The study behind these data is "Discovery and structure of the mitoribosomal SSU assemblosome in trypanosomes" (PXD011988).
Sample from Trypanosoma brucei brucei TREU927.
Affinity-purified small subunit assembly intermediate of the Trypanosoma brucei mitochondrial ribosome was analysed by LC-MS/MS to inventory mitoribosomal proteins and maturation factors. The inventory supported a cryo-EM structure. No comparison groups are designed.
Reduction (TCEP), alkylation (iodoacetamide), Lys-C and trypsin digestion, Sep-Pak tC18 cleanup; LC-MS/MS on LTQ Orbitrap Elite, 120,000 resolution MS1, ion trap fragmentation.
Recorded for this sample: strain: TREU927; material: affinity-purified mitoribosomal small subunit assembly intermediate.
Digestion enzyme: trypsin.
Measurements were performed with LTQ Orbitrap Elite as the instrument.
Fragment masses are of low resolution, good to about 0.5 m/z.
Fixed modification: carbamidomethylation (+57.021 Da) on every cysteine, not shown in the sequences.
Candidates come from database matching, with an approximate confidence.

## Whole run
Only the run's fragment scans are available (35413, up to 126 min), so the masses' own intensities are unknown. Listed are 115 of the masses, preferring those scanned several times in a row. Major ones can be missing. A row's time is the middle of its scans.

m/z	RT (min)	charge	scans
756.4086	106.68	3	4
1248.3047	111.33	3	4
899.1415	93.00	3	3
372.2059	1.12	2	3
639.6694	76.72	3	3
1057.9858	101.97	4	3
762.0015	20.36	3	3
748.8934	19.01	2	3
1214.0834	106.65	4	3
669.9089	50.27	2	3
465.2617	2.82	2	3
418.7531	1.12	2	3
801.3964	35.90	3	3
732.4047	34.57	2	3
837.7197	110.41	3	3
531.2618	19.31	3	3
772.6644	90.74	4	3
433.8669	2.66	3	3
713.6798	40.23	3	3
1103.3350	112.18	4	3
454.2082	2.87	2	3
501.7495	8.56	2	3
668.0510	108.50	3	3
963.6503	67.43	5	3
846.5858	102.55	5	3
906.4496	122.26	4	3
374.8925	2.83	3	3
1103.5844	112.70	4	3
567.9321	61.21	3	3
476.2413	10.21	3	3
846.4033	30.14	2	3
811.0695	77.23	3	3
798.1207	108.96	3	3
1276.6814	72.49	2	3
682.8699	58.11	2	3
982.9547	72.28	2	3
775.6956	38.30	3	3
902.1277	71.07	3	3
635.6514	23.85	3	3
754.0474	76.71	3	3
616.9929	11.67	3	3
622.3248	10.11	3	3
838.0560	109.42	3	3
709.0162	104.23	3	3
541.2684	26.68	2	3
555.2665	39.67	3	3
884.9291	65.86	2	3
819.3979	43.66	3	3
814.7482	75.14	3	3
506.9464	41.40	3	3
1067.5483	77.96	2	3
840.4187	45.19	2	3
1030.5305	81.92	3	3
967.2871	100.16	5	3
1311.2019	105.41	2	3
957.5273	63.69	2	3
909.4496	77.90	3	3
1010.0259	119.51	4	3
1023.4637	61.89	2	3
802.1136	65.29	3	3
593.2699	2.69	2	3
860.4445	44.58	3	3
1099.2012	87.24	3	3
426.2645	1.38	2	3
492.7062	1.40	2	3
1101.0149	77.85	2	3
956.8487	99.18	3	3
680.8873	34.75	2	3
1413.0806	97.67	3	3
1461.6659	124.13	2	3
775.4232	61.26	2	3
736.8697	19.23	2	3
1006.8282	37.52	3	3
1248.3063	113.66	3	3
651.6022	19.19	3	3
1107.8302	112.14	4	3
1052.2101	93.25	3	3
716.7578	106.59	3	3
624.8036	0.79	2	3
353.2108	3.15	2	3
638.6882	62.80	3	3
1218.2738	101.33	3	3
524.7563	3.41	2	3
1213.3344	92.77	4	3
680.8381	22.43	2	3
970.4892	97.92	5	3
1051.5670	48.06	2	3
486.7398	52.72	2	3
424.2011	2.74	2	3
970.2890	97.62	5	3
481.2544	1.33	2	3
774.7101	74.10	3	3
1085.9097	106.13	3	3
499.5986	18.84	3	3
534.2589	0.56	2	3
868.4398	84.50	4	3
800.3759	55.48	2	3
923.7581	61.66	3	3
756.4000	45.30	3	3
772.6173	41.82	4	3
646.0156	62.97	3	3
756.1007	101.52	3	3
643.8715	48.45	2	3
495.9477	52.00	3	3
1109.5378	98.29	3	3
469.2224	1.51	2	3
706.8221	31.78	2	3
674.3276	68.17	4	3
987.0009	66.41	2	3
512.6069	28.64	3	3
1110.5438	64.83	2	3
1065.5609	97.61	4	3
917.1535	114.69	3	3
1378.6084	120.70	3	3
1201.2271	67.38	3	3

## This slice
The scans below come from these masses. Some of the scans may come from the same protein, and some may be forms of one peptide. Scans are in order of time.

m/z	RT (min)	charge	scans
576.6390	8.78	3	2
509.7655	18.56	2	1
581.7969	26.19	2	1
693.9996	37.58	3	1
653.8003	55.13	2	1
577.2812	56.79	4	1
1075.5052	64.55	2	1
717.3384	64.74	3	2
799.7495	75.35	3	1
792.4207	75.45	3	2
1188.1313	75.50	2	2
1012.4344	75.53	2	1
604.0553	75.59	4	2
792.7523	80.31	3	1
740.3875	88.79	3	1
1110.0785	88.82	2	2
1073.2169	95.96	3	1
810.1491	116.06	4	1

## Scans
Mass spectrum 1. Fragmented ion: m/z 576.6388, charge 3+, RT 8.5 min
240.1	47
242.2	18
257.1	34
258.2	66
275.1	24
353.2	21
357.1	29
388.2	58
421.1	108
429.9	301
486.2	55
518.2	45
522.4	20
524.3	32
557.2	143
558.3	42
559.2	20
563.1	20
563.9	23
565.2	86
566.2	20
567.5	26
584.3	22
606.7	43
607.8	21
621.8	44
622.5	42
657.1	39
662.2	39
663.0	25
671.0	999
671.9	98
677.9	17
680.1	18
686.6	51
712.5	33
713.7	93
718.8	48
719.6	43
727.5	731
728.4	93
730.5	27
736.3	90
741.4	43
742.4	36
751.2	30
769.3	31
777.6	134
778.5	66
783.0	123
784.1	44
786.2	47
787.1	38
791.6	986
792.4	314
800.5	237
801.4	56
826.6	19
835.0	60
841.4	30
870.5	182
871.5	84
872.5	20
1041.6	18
Suggested sequence: DARAKQEELEAALQR
Estimated confidence: 50%
Fragment ions:
ion	m/z
b5-H2O	524.3
b13^2	713.7
b14^2	777.6
y7	800.5
y7 13C	801.4
b9	1041.6

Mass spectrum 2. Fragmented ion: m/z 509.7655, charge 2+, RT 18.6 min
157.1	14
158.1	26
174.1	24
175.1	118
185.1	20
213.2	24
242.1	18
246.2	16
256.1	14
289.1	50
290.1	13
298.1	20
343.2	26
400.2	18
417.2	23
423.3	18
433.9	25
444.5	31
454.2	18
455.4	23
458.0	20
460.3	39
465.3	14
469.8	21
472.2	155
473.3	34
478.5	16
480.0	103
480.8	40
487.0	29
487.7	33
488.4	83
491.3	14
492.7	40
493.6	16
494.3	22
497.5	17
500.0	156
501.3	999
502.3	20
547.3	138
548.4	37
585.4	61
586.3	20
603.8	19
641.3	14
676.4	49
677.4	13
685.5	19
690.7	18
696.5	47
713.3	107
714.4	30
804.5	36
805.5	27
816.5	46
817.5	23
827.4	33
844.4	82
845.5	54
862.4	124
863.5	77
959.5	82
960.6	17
Suggested sequence: RWELQMR
Estimated confidence: 99%
Protein: Uncharacterized protein (Tb10.6k15.3290, Q38AM5)
Fragment ions:
ion	m/z
y1-NH3	158.1
y1	175.1
y2-NH3	289.1
b2	343.2
y3-NH3	417.2
b3	472.2
b3 13C	473.3
y4	547.3
y4 13C	548.4
b4	585.4
b4 13C	586.3
y5	676.4
y5 13C	677.4
b5-NH3	696.5
b5	713.3
b5 13C	714.4
b6-NH3	827.4
b6	844.4
y6	862.4
y6 13C	863.5

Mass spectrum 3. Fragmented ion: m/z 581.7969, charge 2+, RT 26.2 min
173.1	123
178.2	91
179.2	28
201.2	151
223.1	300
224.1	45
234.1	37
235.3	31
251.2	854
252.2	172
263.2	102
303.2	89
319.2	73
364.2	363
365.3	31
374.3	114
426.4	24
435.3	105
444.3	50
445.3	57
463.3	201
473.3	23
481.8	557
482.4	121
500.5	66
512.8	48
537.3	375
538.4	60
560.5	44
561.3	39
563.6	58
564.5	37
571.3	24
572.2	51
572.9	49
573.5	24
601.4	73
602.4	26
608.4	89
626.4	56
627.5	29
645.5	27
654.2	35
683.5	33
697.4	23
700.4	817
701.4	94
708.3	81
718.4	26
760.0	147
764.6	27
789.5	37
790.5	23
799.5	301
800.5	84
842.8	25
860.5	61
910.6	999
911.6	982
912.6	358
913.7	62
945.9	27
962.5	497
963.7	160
Suggested sequence: SIYVYYAQR
Estimated confidence: 99%
Protein: Uncharacterized protein (Tb10.6k15.3290, Q38AM5)
Fragment ions:
ion	m/z
a2	173.1
b2	201.2
y2	303.2
b3	364.2
b3 13C	365.3
y3	374.3
a4	435.3
b4-H2O	445.3
b4	463.3
y7^2	481.8
y4	537.3
p-H2O^2	572.9
b5-H2O	608.4
b5	626.4
b5 13C	627.5
y5	700.4
y5 13C	701.4
b6	789.5
b6 13C	790.5
y6	799.5
y6 13C	800.5
b7	860.5
y7	962.5
y7 13C	963.7

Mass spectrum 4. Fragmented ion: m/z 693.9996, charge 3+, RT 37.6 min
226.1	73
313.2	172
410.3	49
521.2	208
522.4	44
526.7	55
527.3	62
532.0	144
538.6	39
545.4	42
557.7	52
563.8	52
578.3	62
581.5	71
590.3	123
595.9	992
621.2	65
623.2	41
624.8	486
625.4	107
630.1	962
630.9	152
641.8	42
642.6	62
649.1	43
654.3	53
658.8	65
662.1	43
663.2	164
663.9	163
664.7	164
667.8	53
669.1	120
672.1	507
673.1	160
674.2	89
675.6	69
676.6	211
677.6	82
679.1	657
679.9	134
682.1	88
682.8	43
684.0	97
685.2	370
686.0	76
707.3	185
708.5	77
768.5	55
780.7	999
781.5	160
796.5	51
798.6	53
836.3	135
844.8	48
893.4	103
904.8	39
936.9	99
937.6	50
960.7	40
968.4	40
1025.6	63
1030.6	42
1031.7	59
Suggested sequence: [Gln->pyro-Glu]-QPSPQWDPVHEDINAHVK
Estimated confidence: 99%
Protein: Uncharacterized protein (Tb08.26A17.130, Q57XF5)
Fragment ions:
ion	m/z
b5	521.2
b5 13C	522.4
y9^2	532.0
b10^2	578.3
y10^2	581.5
y15^3	595.9
y16^3	624.8
y11^2	630.1
b6	707.3
b6 13C	708.5
y13^2	780.7
y7	796.5
y15^2	893.4
y16^2	936.9

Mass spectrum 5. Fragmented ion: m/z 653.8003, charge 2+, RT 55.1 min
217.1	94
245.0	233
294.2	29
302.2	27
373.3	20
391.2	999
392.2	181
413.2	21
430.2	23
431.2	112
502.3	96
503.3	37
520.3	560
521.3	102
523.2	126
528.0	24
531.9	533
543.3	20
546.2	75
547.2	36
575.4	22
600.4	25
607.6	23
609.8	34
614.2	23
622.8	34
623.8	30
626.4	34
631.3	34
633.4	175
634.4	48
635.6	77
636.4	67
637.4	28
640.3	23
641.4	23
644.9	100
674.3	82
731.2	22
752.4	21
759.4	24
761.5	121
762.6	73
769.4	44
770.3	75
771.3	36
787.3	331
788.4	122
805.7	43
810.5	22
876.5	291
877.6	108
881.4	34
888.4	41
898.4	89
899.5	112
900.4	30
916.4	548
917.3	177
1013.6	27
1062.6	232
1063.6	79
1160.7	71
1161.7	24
Suggested sequence: DEWDQLEPFK
Estimated confidence: 99%
Protein: Uncharacterized protein (Tb10.6k15.3290, Q38AM5)
Fragment ions:
ion	m/z
a2	217.1
b2	245.0
y2	294.2
y3-H2O	373.3
y3	391.2
y3 13C	392.2
b3-H2O	413.2
b3	431.2
y4-H2O	502.3
y4	520.3
y4 13C	521.3
y8^2	531.9
b4	546.2
b4 13C	547.2
y5	633.4
y5 13C	634.4
p-H2O^2	644.9
b5	674.3
a6	759.4
y6	761.5
y6 13C	762.6
b6-H2O	769.4
b6-NH3	770.3
b6-NH3 13C	771.3
b6	787.3
b6 13C	788.4
y7	876.5
y7 13C	877.6
a7	888.4
b7-H2O	898.4
b7	916.4
b7 13C	917.3
y8	1062.6
y8 13C	1063.6

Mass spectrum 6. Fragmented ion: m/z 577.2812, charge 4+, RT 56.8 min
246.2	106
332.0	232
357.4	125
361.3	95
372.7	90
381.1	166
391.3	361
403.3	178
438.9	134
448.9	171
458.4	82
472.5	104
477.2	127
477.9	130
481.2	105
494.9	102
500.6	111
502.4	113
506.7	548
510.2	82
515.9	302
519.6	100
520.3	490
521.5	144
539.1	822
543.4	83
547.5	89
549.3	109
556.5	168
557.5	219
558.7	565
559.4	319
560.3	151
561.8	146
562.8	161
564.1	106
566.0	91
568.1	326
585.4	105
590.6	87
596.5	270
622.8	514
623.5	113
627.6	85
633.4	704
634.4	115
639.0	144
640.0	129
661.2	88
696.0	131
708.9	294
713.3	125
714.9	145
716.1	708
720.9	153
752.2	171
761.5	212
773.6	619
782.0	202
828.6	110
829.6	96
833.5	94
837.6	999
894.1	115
Against scan 5, this peptide measures about 999.51 Da heavier. Shared peaks include that scan's y3, y4, y5 and y6.
Suggested sequence: RWELQMRDEWDQLEPFK
Estimated confidence: 99%
Protein: Uncharacterized protein (Tb10.6k15.3290, Q38AM5)
Fragment ions:
ion	m/z
b5^2	357.4
y3	391.3
b11^3	515.9
y4	520.3
b8^2 or b12^3	558.7
b4	585.4
y9^2 or b13^3	596.5
b9^2	622.8
y5	633.4
y5 13C	634.4
b5	713.3
b10^2	716.1
y6	761.5
b11^2	773.6
b12^2	837.6
b13^2	894.1

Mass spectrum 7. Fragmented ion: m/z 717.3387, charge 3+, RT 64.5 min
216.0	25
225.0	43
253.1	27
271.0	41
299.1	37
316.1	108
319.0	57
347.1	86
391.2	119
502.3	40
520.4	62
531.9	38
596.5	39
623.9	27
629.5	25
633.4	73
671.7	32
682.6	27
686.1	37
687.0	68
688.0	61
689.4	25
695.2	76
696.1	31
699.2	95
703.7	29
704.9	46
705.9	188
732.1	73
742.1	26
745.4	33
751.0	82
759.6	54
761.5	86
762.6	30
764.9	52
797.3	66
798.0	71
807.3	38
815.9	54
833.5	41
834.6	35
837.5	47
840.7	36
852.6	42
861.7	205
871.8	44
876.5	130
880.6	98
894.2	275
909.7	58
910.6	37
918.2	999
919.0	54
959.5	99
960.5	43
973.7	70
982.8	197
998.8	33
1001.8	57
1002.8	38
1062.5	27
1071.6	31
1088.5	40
Against scan 6, this peptide measures about 156.10 Da lighter. Shared peaks include that scan's y3, y4, y5 and y6. Shifted by that mass, divided by the ion's charge: scan 6's b13^2 to 815.9 (b12^2 here).
Suggested sequence: WELQMRDEWDQLEPFK
Estimated confidence: 99%
Protein: Uncharacterized protein (Tb10.6k15.3290, Q38AM5)
Fragment ions:
ion	m/z
b2	316.1
y3	391.2
y4-H2O	502.3
y4	520.4
y9^2	596.5
y5	633.4
y6	761.5
y6 13C	762.6
b12^2	815.9
y13^2	861.7
y7	876.5
b13^2	880.6
y14^2	918.2
b7	959.5
b7 13C	960.5
y15^2	982.8
y8	1062.5
b8	1088.5

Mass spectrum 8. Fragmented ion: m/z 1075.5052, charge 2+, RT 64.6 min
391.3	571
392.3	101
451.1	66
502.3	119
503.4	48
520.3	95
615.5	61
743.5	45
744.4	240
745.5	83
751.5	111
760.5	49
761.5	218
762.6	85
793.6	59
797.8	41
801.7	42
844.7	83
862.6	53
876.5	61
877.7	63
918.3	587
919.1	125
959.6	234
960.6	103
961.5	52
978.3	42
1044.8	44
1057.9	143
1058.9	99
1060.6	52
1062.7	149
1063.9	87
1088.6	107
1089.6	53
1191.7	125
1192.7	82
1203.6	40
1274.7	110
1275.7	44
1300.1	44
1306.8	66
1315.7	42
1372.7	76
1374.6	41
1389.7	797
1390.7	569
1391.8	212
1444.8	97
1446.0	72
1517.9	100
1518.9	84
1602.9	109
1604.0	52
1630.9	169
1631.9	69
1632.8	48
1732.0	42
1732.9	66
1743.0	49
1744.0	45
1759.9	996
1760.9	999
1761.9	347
The same neutral mass as scan 7, in a different charge state and at about the same time. Recurring here: that scan's b7, b8, y3, y4, y6, y7, y8 and y14^2.
Suggested sequence: WELQMRDEWDQLEPFK
Estimated confidence: 99%
Protein: Uncharacterized protein (Tb10.6k15.3290, Q38AM5)
Fragment ions:
ion	m/z
y3	391.3
y3 13C	392.3
y4-H2O	502.3
y4	520.3
y5-H2O	615.5
y6-H2O	743.5
y6	761.5
y6 13C	762.6
y12^2	797.8
b6	844.7
y7	876.5
y14^2	918.3
b7	959.6
b7 13C	960.6
a8	1060.6
y8	1062.7
b8	1088.6
b8 13C	1089.6
y9	1191.7
y9 13C	1192.7
b9	1274.7
b9 13C	1275.7
y10	1306.8
b10-NH3	1372.7
b10	1389.7
b10 13C	1390.7
y11-H2O	1444.8
y11-H2O 13C	1446.0
b11	1517.9
b11 13C	1518.9
b12	1630.9
b12 13C	1631.9
b13-NH3	1743.0
b13-NH3 13C	1744.0
b13	1759.9
b13 13C	1760.9

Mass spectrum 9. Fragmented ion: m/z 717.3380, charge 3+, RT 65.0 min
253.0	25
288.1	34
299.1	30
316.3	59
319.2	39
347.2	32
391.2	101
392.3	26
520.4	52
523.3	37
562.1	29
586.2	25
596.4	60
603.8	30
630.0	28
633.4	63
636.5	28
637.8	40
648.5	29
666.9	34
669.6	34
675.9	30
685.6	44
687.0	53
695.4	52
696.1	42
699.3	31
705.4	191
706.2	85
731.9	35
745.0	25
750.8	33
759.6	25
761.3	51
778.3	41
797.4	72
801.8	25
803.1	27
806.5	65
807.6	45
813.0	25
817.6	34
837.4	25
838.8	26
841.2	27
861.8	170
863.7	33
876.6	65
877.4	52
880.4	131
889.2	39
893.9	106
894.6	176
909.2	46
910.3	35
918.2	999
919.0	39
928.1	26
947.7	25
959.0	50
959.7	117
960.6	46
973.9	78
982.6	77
Same precursor as scan 7. The peaks in common include scan 7's b7, b13^2, y3, y4, y5, y7, y13^2 and y14^2.
Suggested sequence: WELQMRDEWDQLEPFK
Estimated confidence: 99%
Protein: Uncharacterized protein (Tb10.6k15.3290, Q38AM5)
Fragment ions:
ion	m/z
b2	316.3
y3	391.2
y3 13C	392.3
y4	520.4
y5	633.4
y13^2	861.8
y7	876.6
b13^2	880.4
y14^2	918.2
b7	959.7
b7 13C	960.6

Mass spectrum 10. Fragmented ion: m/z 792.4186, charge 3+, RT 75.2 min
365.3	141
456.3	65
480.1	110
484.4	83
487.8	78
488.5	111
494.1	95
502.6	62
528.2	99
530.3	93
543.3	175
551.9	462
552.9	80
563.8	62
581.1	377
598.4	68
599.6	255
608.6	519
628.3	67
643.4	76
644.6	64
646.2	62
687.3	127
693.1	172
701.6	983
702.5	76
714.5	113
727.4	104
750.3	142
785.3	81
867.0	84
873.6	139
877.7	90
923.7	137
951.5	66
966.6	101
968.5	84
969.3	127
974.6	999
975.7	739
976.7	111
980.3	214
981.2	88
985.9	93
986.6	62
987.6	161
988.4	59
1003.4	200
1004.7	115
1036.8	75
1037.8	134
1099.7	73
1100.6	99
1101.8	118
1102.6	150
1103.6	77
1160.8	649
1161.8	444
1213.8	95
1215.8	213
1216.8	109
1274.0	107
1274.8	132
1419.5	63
Suggested sequence: RQFGNEAAEVIWPYALLLER
Estimated confidence: 99%
Protein: Uncharacterized protein (Tb10.6k15.3290, Q38AM5)
Fragment ions:
ion	m/z
y8^2	487.8
b9^2	502.6
y4	530.3
b10^2	551.9
y9^2	581.1
b11-H2O^2	599.6
b11^2	608.6
y5	643.4
y11^2	687.3
b12^2	701.6
y6	714.5
b13^2	750.3
b15^2	867.0
y7	877.7
b16^2	923.7
y8	974.6
y8 13C	975.7
b17^2	980.3
b9	1003.4
b18^2	1036.8
b10	1102.6
b10 13C	1103.6
y9	1160.8
y9 13C	1161.8
b11	1215.8
b11 13C	1216.8
y10	1274.0

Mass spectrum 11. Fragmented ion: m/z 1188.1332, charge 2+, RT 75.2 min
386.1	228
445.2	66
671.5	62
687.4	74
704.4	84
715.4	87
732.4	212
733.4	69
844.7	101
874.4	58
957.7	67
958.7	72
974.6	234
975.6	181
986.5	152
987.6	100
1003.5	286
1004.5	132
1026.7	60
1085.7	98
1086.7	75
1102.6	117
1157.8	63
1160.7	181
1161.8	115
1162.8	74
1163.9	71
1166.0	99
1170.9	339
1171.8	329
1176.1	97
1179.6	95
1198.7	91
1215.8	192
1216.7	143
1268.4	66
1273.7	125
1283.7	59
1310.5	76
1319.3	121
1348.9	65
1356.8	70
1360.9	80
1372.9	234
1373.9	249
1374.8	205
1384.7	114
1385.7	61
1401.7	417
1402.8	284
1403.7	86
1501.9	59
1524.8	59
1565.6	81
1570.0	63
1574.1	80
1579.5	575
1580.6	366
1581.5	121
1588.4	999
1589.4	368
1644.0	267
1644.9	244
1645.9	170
Same neutral mass as scan 10, at another charge and at about the same time. Shared peaks include scan 10's b9, b10, b11, y8, y9 and y10.
Suggested sequence: RQFGNEAAEVIWPYALLLER
Estimated confidence: 90%
Protein: Uncharacterized protein (Tb10.6k15.3290, Q38AM5)
Fragment ions:
ion	m/z
a6	704.4
b6-NH3	715.4
b6	732.4
b6 13C	733.4
b8	874.4
y8-NH3	957.7
y8	974.6
y8 13C	975.6
b9-NH3	986.5
b9-NH3 13C	987.6
b9	1003.5
b9 13C	1004.5
b10	1102.6
y9	1160.7
y9 13C	1161.8
b11-NH3	1198.7
b11	1215.8
b11 13C	1216.7
y10	1273.7
y11	1372.9
b12-NH3	1384.7
b12-NH3 13C	1385.7
b12	1401.7
b12 13C	1402.8
y12	1501.9
y14	1644.0
y14 13C	1644.9

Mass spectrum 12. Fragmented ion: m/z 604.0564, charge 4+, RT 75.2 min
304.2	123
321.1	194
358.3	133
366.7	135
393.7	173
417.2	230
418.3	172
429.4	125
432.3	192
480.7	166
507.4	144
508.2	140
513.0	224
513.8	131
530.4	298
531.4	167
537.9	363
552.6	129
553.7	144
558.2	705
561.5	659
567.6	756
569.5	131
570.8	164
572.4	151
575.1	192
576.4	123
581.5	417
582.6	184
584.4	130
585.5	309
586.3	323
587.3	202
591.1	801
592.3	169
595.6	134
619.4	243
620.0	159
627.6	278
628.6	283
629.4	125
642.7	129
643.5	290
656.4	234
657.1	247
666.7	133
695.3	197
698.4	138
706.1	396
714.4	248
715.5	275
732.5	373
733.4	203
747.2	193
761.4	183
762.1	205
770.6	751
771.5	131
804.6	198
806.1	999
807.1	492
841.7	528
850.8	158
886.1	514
Against scan 10, the neutral mass is about 37.96 Da heavier. The peaks in common include that scan's y4, y5 and y6. Moved by the same mass, divided by the ion's charge: scan 10's b10^2 to 570.8, b11^2 to 627.6, b15^2 to 886.1.
Suggested sequence: RQFGNEAAEVIWPYALLLER with a potassium ion in place of a proton (+37.956 Da) (unlocalised)
Estimated confidence: 90%
Protein: Uncharacterized protein (Tb10.6k15.3290, Q38AM5)
Fragment ions:
ion	m/z
y2	304.2
y3	417.2
b3	432.3
y4	530.4
b10^2	570.8
b11^2	627.6
y5	643.5
y6	714.4
b6	732.5
b6 13C	733.4
y12^2	770.6
y13^2	806.1
y14^2	841.7
b15^2	886.1

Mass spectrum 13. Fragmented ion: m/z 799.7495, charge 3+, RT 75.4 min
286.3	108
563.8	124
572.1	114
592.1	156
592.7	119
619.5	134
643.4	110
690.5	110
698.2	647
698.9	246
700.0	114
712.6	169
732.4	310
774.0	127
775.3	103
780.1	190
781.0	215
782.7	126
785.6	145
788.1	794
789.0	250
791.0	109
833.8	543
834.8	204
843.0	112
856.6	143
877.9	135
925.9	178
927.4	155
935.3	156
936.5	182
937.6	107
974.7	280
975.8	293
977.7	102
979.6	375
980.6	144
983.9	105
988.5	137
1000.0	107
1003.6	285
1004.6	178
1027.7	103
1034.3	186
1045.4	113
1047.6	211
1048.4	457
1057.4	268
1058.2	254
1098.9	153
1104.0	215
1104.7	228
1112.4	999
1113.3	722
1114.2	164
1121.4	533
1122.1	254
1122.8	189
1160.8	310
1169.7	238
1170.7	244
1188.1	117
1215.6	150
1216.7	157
Suggested sequence: no confident match

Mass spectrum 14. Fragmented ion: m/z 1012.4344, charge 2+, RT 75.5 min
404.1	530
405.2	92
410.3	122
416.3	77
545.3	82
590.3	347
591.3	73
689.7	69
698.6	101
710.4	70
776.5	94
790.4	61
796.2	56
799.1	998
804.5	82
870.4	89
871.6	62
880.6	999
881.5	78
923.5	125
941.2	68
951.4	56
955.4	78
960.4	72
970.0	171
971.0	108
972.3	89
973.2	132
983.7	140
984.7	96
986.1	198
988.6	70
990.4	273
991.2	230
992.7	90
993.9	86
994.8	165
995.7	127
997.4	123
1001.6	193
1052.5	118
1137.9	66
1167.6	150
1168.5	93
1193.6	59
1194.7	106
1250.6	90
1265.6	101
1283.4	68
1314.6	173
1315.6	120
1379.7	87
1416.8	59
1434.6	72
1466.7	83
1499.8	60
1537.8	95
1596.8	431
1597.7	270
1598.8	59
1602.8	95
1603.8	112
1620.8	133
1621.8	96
Suggested sequence: YTYPNAFDEFWWPCK
Estimated confidence: 99%
Protein: Uncharacterized protein (Tb08.26A17.130, Q57XF5)
Fragment ions:
ion	m/z
y3	404.1
y3 13C	405.2
b3-H2O	410.3
y4	590.3
y4 13C	591.3
b6	710.4
y5	776.5
y12^2	799.1
y13^2	880.6
y6	923.5
b8-NH3	955.4
b8	972.3
y7	1052.5
y8	1167.6
y8 13C	1168.5
y9	1314.6
y9 13C	1315.6
b11-H2O	1416.8
b11	1434.6
y11	1499.8
y12	1596.8
y12 13C	1597.7
b12-NH3	1603.8
b12	1620.8
b12 13C	1621.8

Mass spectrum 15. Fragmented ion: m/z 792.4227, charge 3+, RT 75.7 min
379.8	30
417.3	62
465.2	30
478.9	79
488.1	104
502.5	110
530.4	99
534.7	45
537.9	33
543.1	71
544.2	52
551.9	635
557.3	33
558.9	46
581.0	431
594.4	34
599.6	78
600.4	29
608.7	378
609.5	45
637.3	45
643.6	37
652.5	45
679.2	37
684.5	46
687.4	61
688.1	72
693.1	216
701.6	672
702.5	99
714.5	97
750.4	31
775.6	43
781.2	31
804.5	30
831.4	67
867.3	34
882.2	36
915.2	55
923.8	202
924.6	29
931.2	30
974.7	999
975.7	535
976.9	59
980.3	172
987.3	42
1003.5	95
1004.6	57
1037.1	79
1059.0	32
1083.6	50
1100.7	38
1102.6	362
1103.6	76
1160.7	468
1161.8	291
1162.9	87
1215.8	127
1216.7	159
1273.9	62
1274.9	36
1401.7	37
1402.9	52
The same neutral mass as scan 11, at another charge and at about the same time. Recurring here: scan 11's b9, b10, b11, b12, y8, y9 and y10.
Suggested sequence: RQFGNEAAEVIWPYALLLER
Estimated confidence: 99%
Protein: Uncharacterized protein (Tb10.6k15.3290, Q38AM5)
Fragment ions:
ion	m/z
y3	417.3
y8^2	488.1
b9^2	502.5
y4	530.4
b10^2	551.9
y9^2	581.0
b11^2	608.7
y10^2	637.3
y5	643.6
b12^2	701.6
y6	714.5
b14^2	831.4
b16^2	923.8
y8	974.7
y8 13C	975.7
b17^2	980.3
b9	1003.5
b9 13C	1004.6
b10	1102.6
b10 13C	1103.6
y9	1160.7
y9 13C	1161.8
b11	1215.8
y10	1273.9
y10 13C	1274.9
b12	1401.7

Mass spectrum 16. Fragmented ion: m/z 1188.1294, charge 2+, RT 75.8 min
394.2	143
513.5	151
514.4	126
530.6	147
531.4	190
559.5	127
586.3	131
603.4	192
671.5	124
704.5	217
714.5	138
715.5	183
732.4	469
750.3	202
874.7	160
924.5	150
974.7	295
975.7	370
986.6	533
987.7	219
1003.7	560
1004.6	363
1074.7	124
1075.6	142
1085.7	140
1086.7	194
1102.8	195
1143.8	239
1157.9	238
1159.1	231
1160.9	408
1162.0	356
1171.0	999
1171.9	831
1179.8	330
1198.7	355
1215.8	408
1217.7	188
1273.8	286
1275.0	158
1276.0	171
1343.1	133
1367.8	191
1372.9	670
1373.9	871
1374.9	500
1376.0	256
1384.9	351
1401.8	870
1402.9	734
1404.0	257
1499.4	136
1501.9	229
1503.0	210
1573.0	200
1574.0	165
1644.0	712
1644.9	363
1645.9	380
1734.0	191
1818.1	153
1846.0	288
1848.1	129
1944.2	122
Same neutral mass as scan 15, in a different charge state and at about the same time. The peaks in common include that scan's b9, b10, b11, b12, y4, y8, y9 and y10.
Suggested sequence: RQFGNEAAEVIWPYALLLER
Estimated confidence: 99%
Protein: Uncharacterized protein (Tb10.6k15.3290, Q38AM5)
Fragment ions:
ion	m/z
y4-NH3	513.5
y4	530.6
b5-NH3	586.3
b5	603.4
a6	704.5
b6-H2O or y6	714.5
b6-NH3	715.5
b6	732.4
b8	874.7
y8	974.7
b9-NH3	986.6
b9-NH3 13C	987.7
b9	1003.7
b9 13C	1004.6
a10	1074.7
b10-NH3	1085.7
b10	1102.8
y9-NH3	1143.8
y9	1160.9
y9 13C	1162.0
b11-NH3	1198.7
b11	1215.8
y10	1273.8
y10 13C	1275.0
y11	1372.9
b12	1401.8
b12 13C	1402.9
y12	1501.9
y12 13C	1503.0
y13	1573.0
y13 13C	1574.0
y14	1644.0
y14 13C	1644.9
a16	1818.1
b16	1846.0
y17	1944.2

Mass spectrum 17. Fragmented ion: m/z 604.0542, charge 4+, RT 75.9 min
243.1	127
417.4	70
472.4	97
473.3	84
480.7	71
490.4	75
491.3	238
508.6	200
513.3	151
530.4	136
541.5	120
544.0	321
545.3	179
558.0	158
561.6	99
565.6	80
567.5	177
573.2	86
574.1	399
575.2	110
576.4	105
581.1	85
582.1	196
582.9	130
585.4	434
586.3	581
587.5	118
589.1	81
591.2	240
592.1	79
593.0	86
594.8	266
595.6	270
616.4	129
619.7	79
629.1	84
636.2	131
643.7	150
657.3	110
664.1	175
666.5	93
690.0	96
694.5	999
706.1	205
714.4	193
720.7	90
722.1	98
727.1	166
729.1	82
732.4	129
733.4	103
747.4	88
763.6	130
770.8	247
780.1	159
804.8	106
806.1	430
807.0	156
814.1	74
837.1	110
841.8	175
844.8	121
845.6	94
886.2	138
Suggested sequence: RQFGNEAAEVIWPYALLLER and a calcium ion in place of two protons (+37.947 Da), position not fixed by the fragments
Estimated confidence: 40%
Protein: Uncharacterized protein (Tb10.6k15.3290, Q38AM5), if the peptide is right
Fragment ions:
ion	m/z
y3	417.4
y4	530.4
b5-H2O	585.4
b5-NH3	586.3
b5-NH3 13C	587.5
y6	714.4
b12^2	720.7
b6	732.4
y13^2	806.1
b15^2	886.2

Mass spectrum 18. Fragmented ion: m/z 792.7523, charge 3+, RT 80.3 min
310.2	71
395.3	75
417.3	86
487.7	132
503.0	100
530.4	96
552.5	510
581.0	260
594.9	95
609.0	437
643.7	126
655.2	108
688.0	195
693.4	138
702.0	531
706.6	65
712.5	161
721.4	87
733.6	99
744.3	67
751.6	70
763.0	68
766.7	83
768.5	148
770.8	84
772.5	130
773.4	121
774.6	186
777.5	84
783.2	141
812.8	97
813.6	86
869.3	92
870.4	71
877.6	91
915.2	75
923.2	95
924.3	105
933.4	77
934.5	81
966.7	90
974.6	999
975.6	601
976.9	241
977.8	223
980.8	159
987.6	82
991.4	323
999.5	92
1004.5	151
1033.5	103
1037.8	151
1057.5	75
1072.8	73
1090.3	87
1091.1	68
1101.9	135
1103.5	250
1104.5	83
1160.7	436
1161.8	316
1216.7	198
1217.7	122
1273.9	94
Compared with scan 11, this peptide measures about 0.98 Da heavier. Recurring here: that scan's y8, y9 and y10.
Suggested sequence: RQFGN[Deamidated]EAAEVIWPYALLLER
Estimated confidence: 70%
Close rivals: RQ[Deamidated]FGNEAAEVIWPYALLLER, probability 25%
Localization is not certain.
Protein: Uncharacterized protein (Tb10.6k15.3290, Q38AM5)
Fragment ions (best match):
ion	m/z
y3	417.3
b9^2	503.0
y4	530.4
b10^2	552.5
y9^2	581.0
b11^2	609.0
b12^2	702.0
y12^2	751.6
y7	877.6
b16-H2O^2	915.2
b16^2	924.3
y8	974.6
y8 13C	975.6
b17^2	980.8
b9	1004.5
b19^2 or y19-H2O^2	1101.9
b10	1103.5
b10 13C	1104.5
y9	1160.7
y9 13C	1161.8
b11	1216.7
b11 13C	1217.7
y10	1273.9

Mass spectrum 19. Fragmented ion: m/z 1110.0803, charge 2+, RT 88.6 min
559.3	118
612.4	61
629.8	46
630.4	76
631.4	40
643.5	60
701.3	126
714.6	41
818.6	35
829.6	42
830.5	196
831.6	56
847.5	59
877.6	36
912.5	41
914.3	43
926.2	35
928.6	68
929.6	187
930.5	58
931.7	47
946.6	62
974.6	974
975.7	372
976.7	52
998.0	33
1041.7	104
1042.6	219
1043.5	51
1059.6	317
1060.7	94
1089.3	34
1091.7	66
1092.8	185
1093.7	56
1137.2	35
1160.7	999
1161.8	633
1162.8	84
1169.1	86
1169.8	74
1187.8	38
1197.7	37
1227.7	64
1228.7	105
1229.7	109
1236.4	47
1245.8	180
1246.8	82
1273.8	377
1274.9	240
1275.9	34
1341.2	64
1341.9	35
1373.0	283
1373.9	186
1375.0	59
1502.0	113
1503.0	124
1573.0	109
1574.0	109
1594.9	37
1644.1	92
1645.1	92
Relative to scan 10, the neutral mass is about 156.09 Da lighter. Shared peaks include scan 10's y5, y6, y7, y8, y9 and y10. Shifted by that mass: that scan's b9 to 847.5 (b8 here), b10 to 946.6 (b9 here), b11 to 1059.6 (b10 here).
Suggested sequence: QFGNEAAEVIWPYALLLER
Estimated confidence: 99%
Protein: Uncharacterized protein (Tb10.6k15.3290, Q38AM5)
Fragment ions:
ion	m/z
b5-NH3	559.3
b6-NH3	630.4
b6-NH3 13C	631.4
y5	643.5
b7-NH3	701.3
y6	714.6
b8-NH3	830.5
b8-NH3 13C	831.6
b8	847.5
y7	877.6
b9-H2O	928.6
b9-NH3	929.6
b9-NH3 13C	930.5
b9	946.6
y8	974.6
y8 13C	975.7
b10-H2O	1041.7
b10-NH3	1042.6
b10-NH3 13C	1043.5
b10	1059.6
b10 13C	1060.7
y9	1160.7
y9 13C	1161.8
b11-H2O	1227.7
b11-NH3	1228.7
b11	1245.8
b11 13C	1246.8
y10	1273.8
y10 13C	1274.9
y11	1373.0
y11 13C	1373.9
y12	1502.0
y12 13C	1503.0
y13	1573.0
y13 13C	1574.0
y14	1644.1
y14 13C	1645.1

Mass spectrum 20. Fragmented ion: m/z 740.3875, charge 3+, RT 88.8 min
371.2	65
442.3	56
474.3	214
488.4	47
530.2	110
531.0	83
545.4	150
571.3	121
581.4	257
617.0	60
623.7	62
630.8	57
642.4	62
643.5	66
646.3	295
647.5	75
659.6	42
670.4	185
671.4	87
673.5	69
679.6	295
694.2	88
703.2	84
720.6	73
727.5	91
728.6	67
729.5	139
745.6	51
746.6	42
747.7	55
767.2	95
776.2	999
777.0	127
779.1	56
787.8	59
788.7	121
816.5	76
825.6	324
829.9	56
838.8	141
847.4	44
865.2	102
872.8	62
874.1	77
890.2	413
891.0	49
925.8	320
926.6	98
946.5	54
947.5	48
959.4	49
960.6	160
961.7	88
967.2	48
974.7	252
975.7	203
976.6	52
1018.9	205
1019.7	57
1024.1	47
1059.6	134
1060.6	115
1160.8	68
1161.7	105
The same neutral mass as scan 19, in a different charge state and at about the same time. Shared peaks include scan 19's b8, b9, b10, y5, y8 and y9.
Suggested sequence: QFGNEAAEVIWPYALLLER
Estimated confidence: 90%
Protein: Uncharacterized protein (Tb10.6k15.3290, Q38AM5)
Fragment ions:
ion	m/z
y4 or b10^2	530.2
y5	643.5
b8	847.4
b9	946.5
y8	974.7
b10	1059.6
b10 13C	1060.6
y9	1160.8

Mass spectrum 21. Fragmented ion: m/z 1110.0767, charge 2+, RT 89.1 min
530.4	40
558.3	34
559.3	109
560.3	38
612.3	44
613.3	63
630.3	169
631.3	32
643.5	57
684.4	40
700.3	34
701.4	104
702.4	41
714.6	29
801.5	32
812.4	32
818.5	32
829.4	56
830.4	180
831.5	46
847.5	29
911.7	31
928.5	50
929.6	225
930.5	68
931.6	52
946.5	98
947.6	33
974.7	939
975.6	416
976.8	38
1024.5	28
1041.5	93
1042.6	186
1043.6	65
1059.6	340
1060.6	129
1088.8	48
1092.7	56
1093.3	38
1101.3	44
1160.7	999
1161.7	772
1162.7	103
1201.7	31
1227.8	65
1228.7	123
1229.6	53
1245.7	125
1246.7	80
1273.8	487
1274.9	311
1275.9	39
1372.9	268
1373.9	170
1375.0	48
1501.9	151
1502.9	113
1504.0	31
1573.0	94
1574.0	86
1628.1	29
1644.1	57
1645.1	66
Same neutral mass as scan 20, at another charge and at about the same time. The peaks in common include that scan's b8, b9, b10, y5, y8 and y9.
Suggested sequence: QFGNEAAEVIWPYALLLER
Estimated confidence: 99%
Protein: Uncharacterized protein (Tb10.6k15.3290, Q38AM5)
Fragment ions:
ion	m/z
y4	530.4
b5-H2O	558.3
b5-NH3	559.3
b5-NH3 13C	560.3
b6-NH3	630.3
b6-NH3 13C	631.3
y5	643.5
b7-NH3	701.4
b7-NH3 13C	702.4
y6	714.6
b8-H2O	829.4
b8-NH3	830.4
b8-NH3 13C	831.5
b8	847.5
b9-H2O	928.5
b9-NH3	929.6
b9-NH3 13C	930.5
b9	946.5
b9 13C	947.6
y8	974.7
y8 13C	975.6
b10-H2O	1041.5
b10-NH3	1042.6
b10-NH3 13C	1043.6
b10	1059.6
b10 13C	1060.6
p-H2O^2	1101.3
y9	1160.7
y9 13C	1161.7
b11-H2O	1227.8
b11-NH3	1228.7
b11-NH3 13C	1229.6
b11	1245.7
b11 13C	1246.7
y10	1273.8
y10 13C	1274.9
y11	1372.9
y11 13C	1373.9
y12	1501.9
y12 13C	1502.9
y13	1573.0
y13 13C	1574.0
y14	1644.1
y14 13C	1645.1

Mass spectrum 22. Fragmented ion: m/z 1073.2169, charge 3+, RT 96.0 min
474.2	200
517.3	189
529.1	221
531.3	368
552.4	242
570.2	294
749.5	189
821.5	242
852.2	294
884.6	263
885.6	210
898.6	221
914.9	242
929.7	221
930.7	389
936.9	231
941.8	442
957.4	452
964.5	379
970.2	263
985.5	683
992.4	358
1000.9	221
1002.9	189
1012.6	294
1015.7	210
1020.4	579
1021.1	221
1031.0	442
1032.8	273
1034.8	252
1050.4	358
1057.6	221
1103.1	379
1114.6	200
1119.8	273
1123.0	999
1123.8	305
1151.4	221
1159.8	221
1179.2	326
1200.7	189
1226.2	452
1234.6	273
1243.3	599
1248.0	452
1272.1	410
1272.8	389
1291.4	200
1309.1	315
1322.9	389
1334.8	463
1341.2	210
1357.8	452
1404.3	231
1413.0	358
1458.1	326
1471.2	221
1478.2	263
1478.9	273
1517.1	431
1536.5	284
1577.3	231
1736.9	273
Suggested sequence: none found

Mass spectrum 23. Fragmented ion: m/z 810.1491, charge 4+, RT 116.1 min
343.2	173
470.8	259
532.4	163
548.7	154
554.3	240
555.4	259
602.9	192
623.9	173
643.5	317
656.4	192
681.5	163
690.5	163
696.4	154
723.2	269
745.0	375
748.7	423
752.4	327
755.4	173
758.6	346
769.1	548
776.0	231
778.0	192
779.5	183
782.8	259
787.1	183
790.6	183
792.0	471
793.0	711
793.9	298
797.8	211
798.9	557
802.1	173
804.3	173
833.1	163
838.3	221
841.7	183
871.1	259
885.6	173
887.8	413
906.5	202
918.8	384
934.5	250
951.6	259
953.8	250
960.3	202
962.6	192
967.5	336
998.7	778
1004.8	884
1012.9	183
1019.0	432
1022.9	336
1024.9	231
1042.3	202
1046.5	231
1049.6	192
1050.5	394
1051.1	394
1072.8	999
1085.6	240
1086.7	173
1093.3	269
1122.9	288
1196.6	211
Suggested sequence: no confident match

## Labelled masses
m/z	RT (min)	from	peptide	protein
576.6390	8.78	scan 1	DARAKQEELEAALQR (uncertain)	-
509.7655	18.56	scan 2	RWELQMR	Uncharacterized protein (Q38AM5)
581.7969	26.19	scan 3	SIYVYYAQR	Uncharacterized protein (Q38AM5)
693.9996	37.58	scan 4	[Gln->pyro-Glu]-QPSPQWDPVHEDINAHVK	Tb08.26A17.130
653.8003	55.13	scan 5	DEWDQLEPFK	Uncharacterized protein (Q38AM5)
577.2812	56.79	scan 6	RWELQMRDEWDQLEPFK	Uncharacterized protein (Q38AM5)
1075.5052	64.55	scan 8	WELQMRDEWDQLEPFK	Uncharacterized protein (Q38AM5)
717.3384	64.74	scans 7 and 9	WELQMRDEWDQLEPFK	Uncharacterized protein (Q38AM5)
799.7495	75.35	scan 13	no label	-
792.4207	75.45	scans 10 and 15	RQFGNEAAEVIWPYALLLER	Uncharacterized protein (Q38AM5)
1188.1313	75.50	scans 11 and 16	RQFGNEAAEVIWPYALLLER	Uncharacterized protein (Q38AM5)
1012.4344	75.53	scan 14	YTYPNAFDEFWWPCK	Tb08.26A17.130
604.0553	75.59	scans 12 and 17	RQFGNEAAEVIWPYALLLER plus a potassium ion in place of a proton (+37.956 Da), site not determined	Uncharacterized protein (Q38AM5)
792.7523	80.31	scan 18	RQFGN[Deamidated]EAAEVIWPYALLLER (site uncertain)	Uncharacterized protein (Q38AM5)
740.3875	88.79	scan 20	QFGNEAAEVIWPYALLLER	Uncharacterized protein (Q38AM5)
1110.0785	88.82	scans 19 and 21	QFGNEAAEVIWPYALLLER	Uncharacterized protein (Q38AM5)
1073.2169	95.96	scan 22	no label	-
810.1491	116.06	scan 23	no label	-

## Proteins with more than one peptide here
- Scans 2, 3, 5, 6, 7, 8, 9, 10, 11, 12, 15, 16, 18, 19, 20 and 21: 7 peptides of Uncharacterized protein (Tb10.6k15.3290, Q38AM5). These scans cover residues 75-91, 98-117 and 127-135 of its 349 residues. Scan 17 may belong here too.
- Scans 4 and 14: 2 peptides of Uncharacterized protein (Tb08.26A17.130, Q57XF5). These scans cover residues 39-56 and 103-117 of its 117 residues.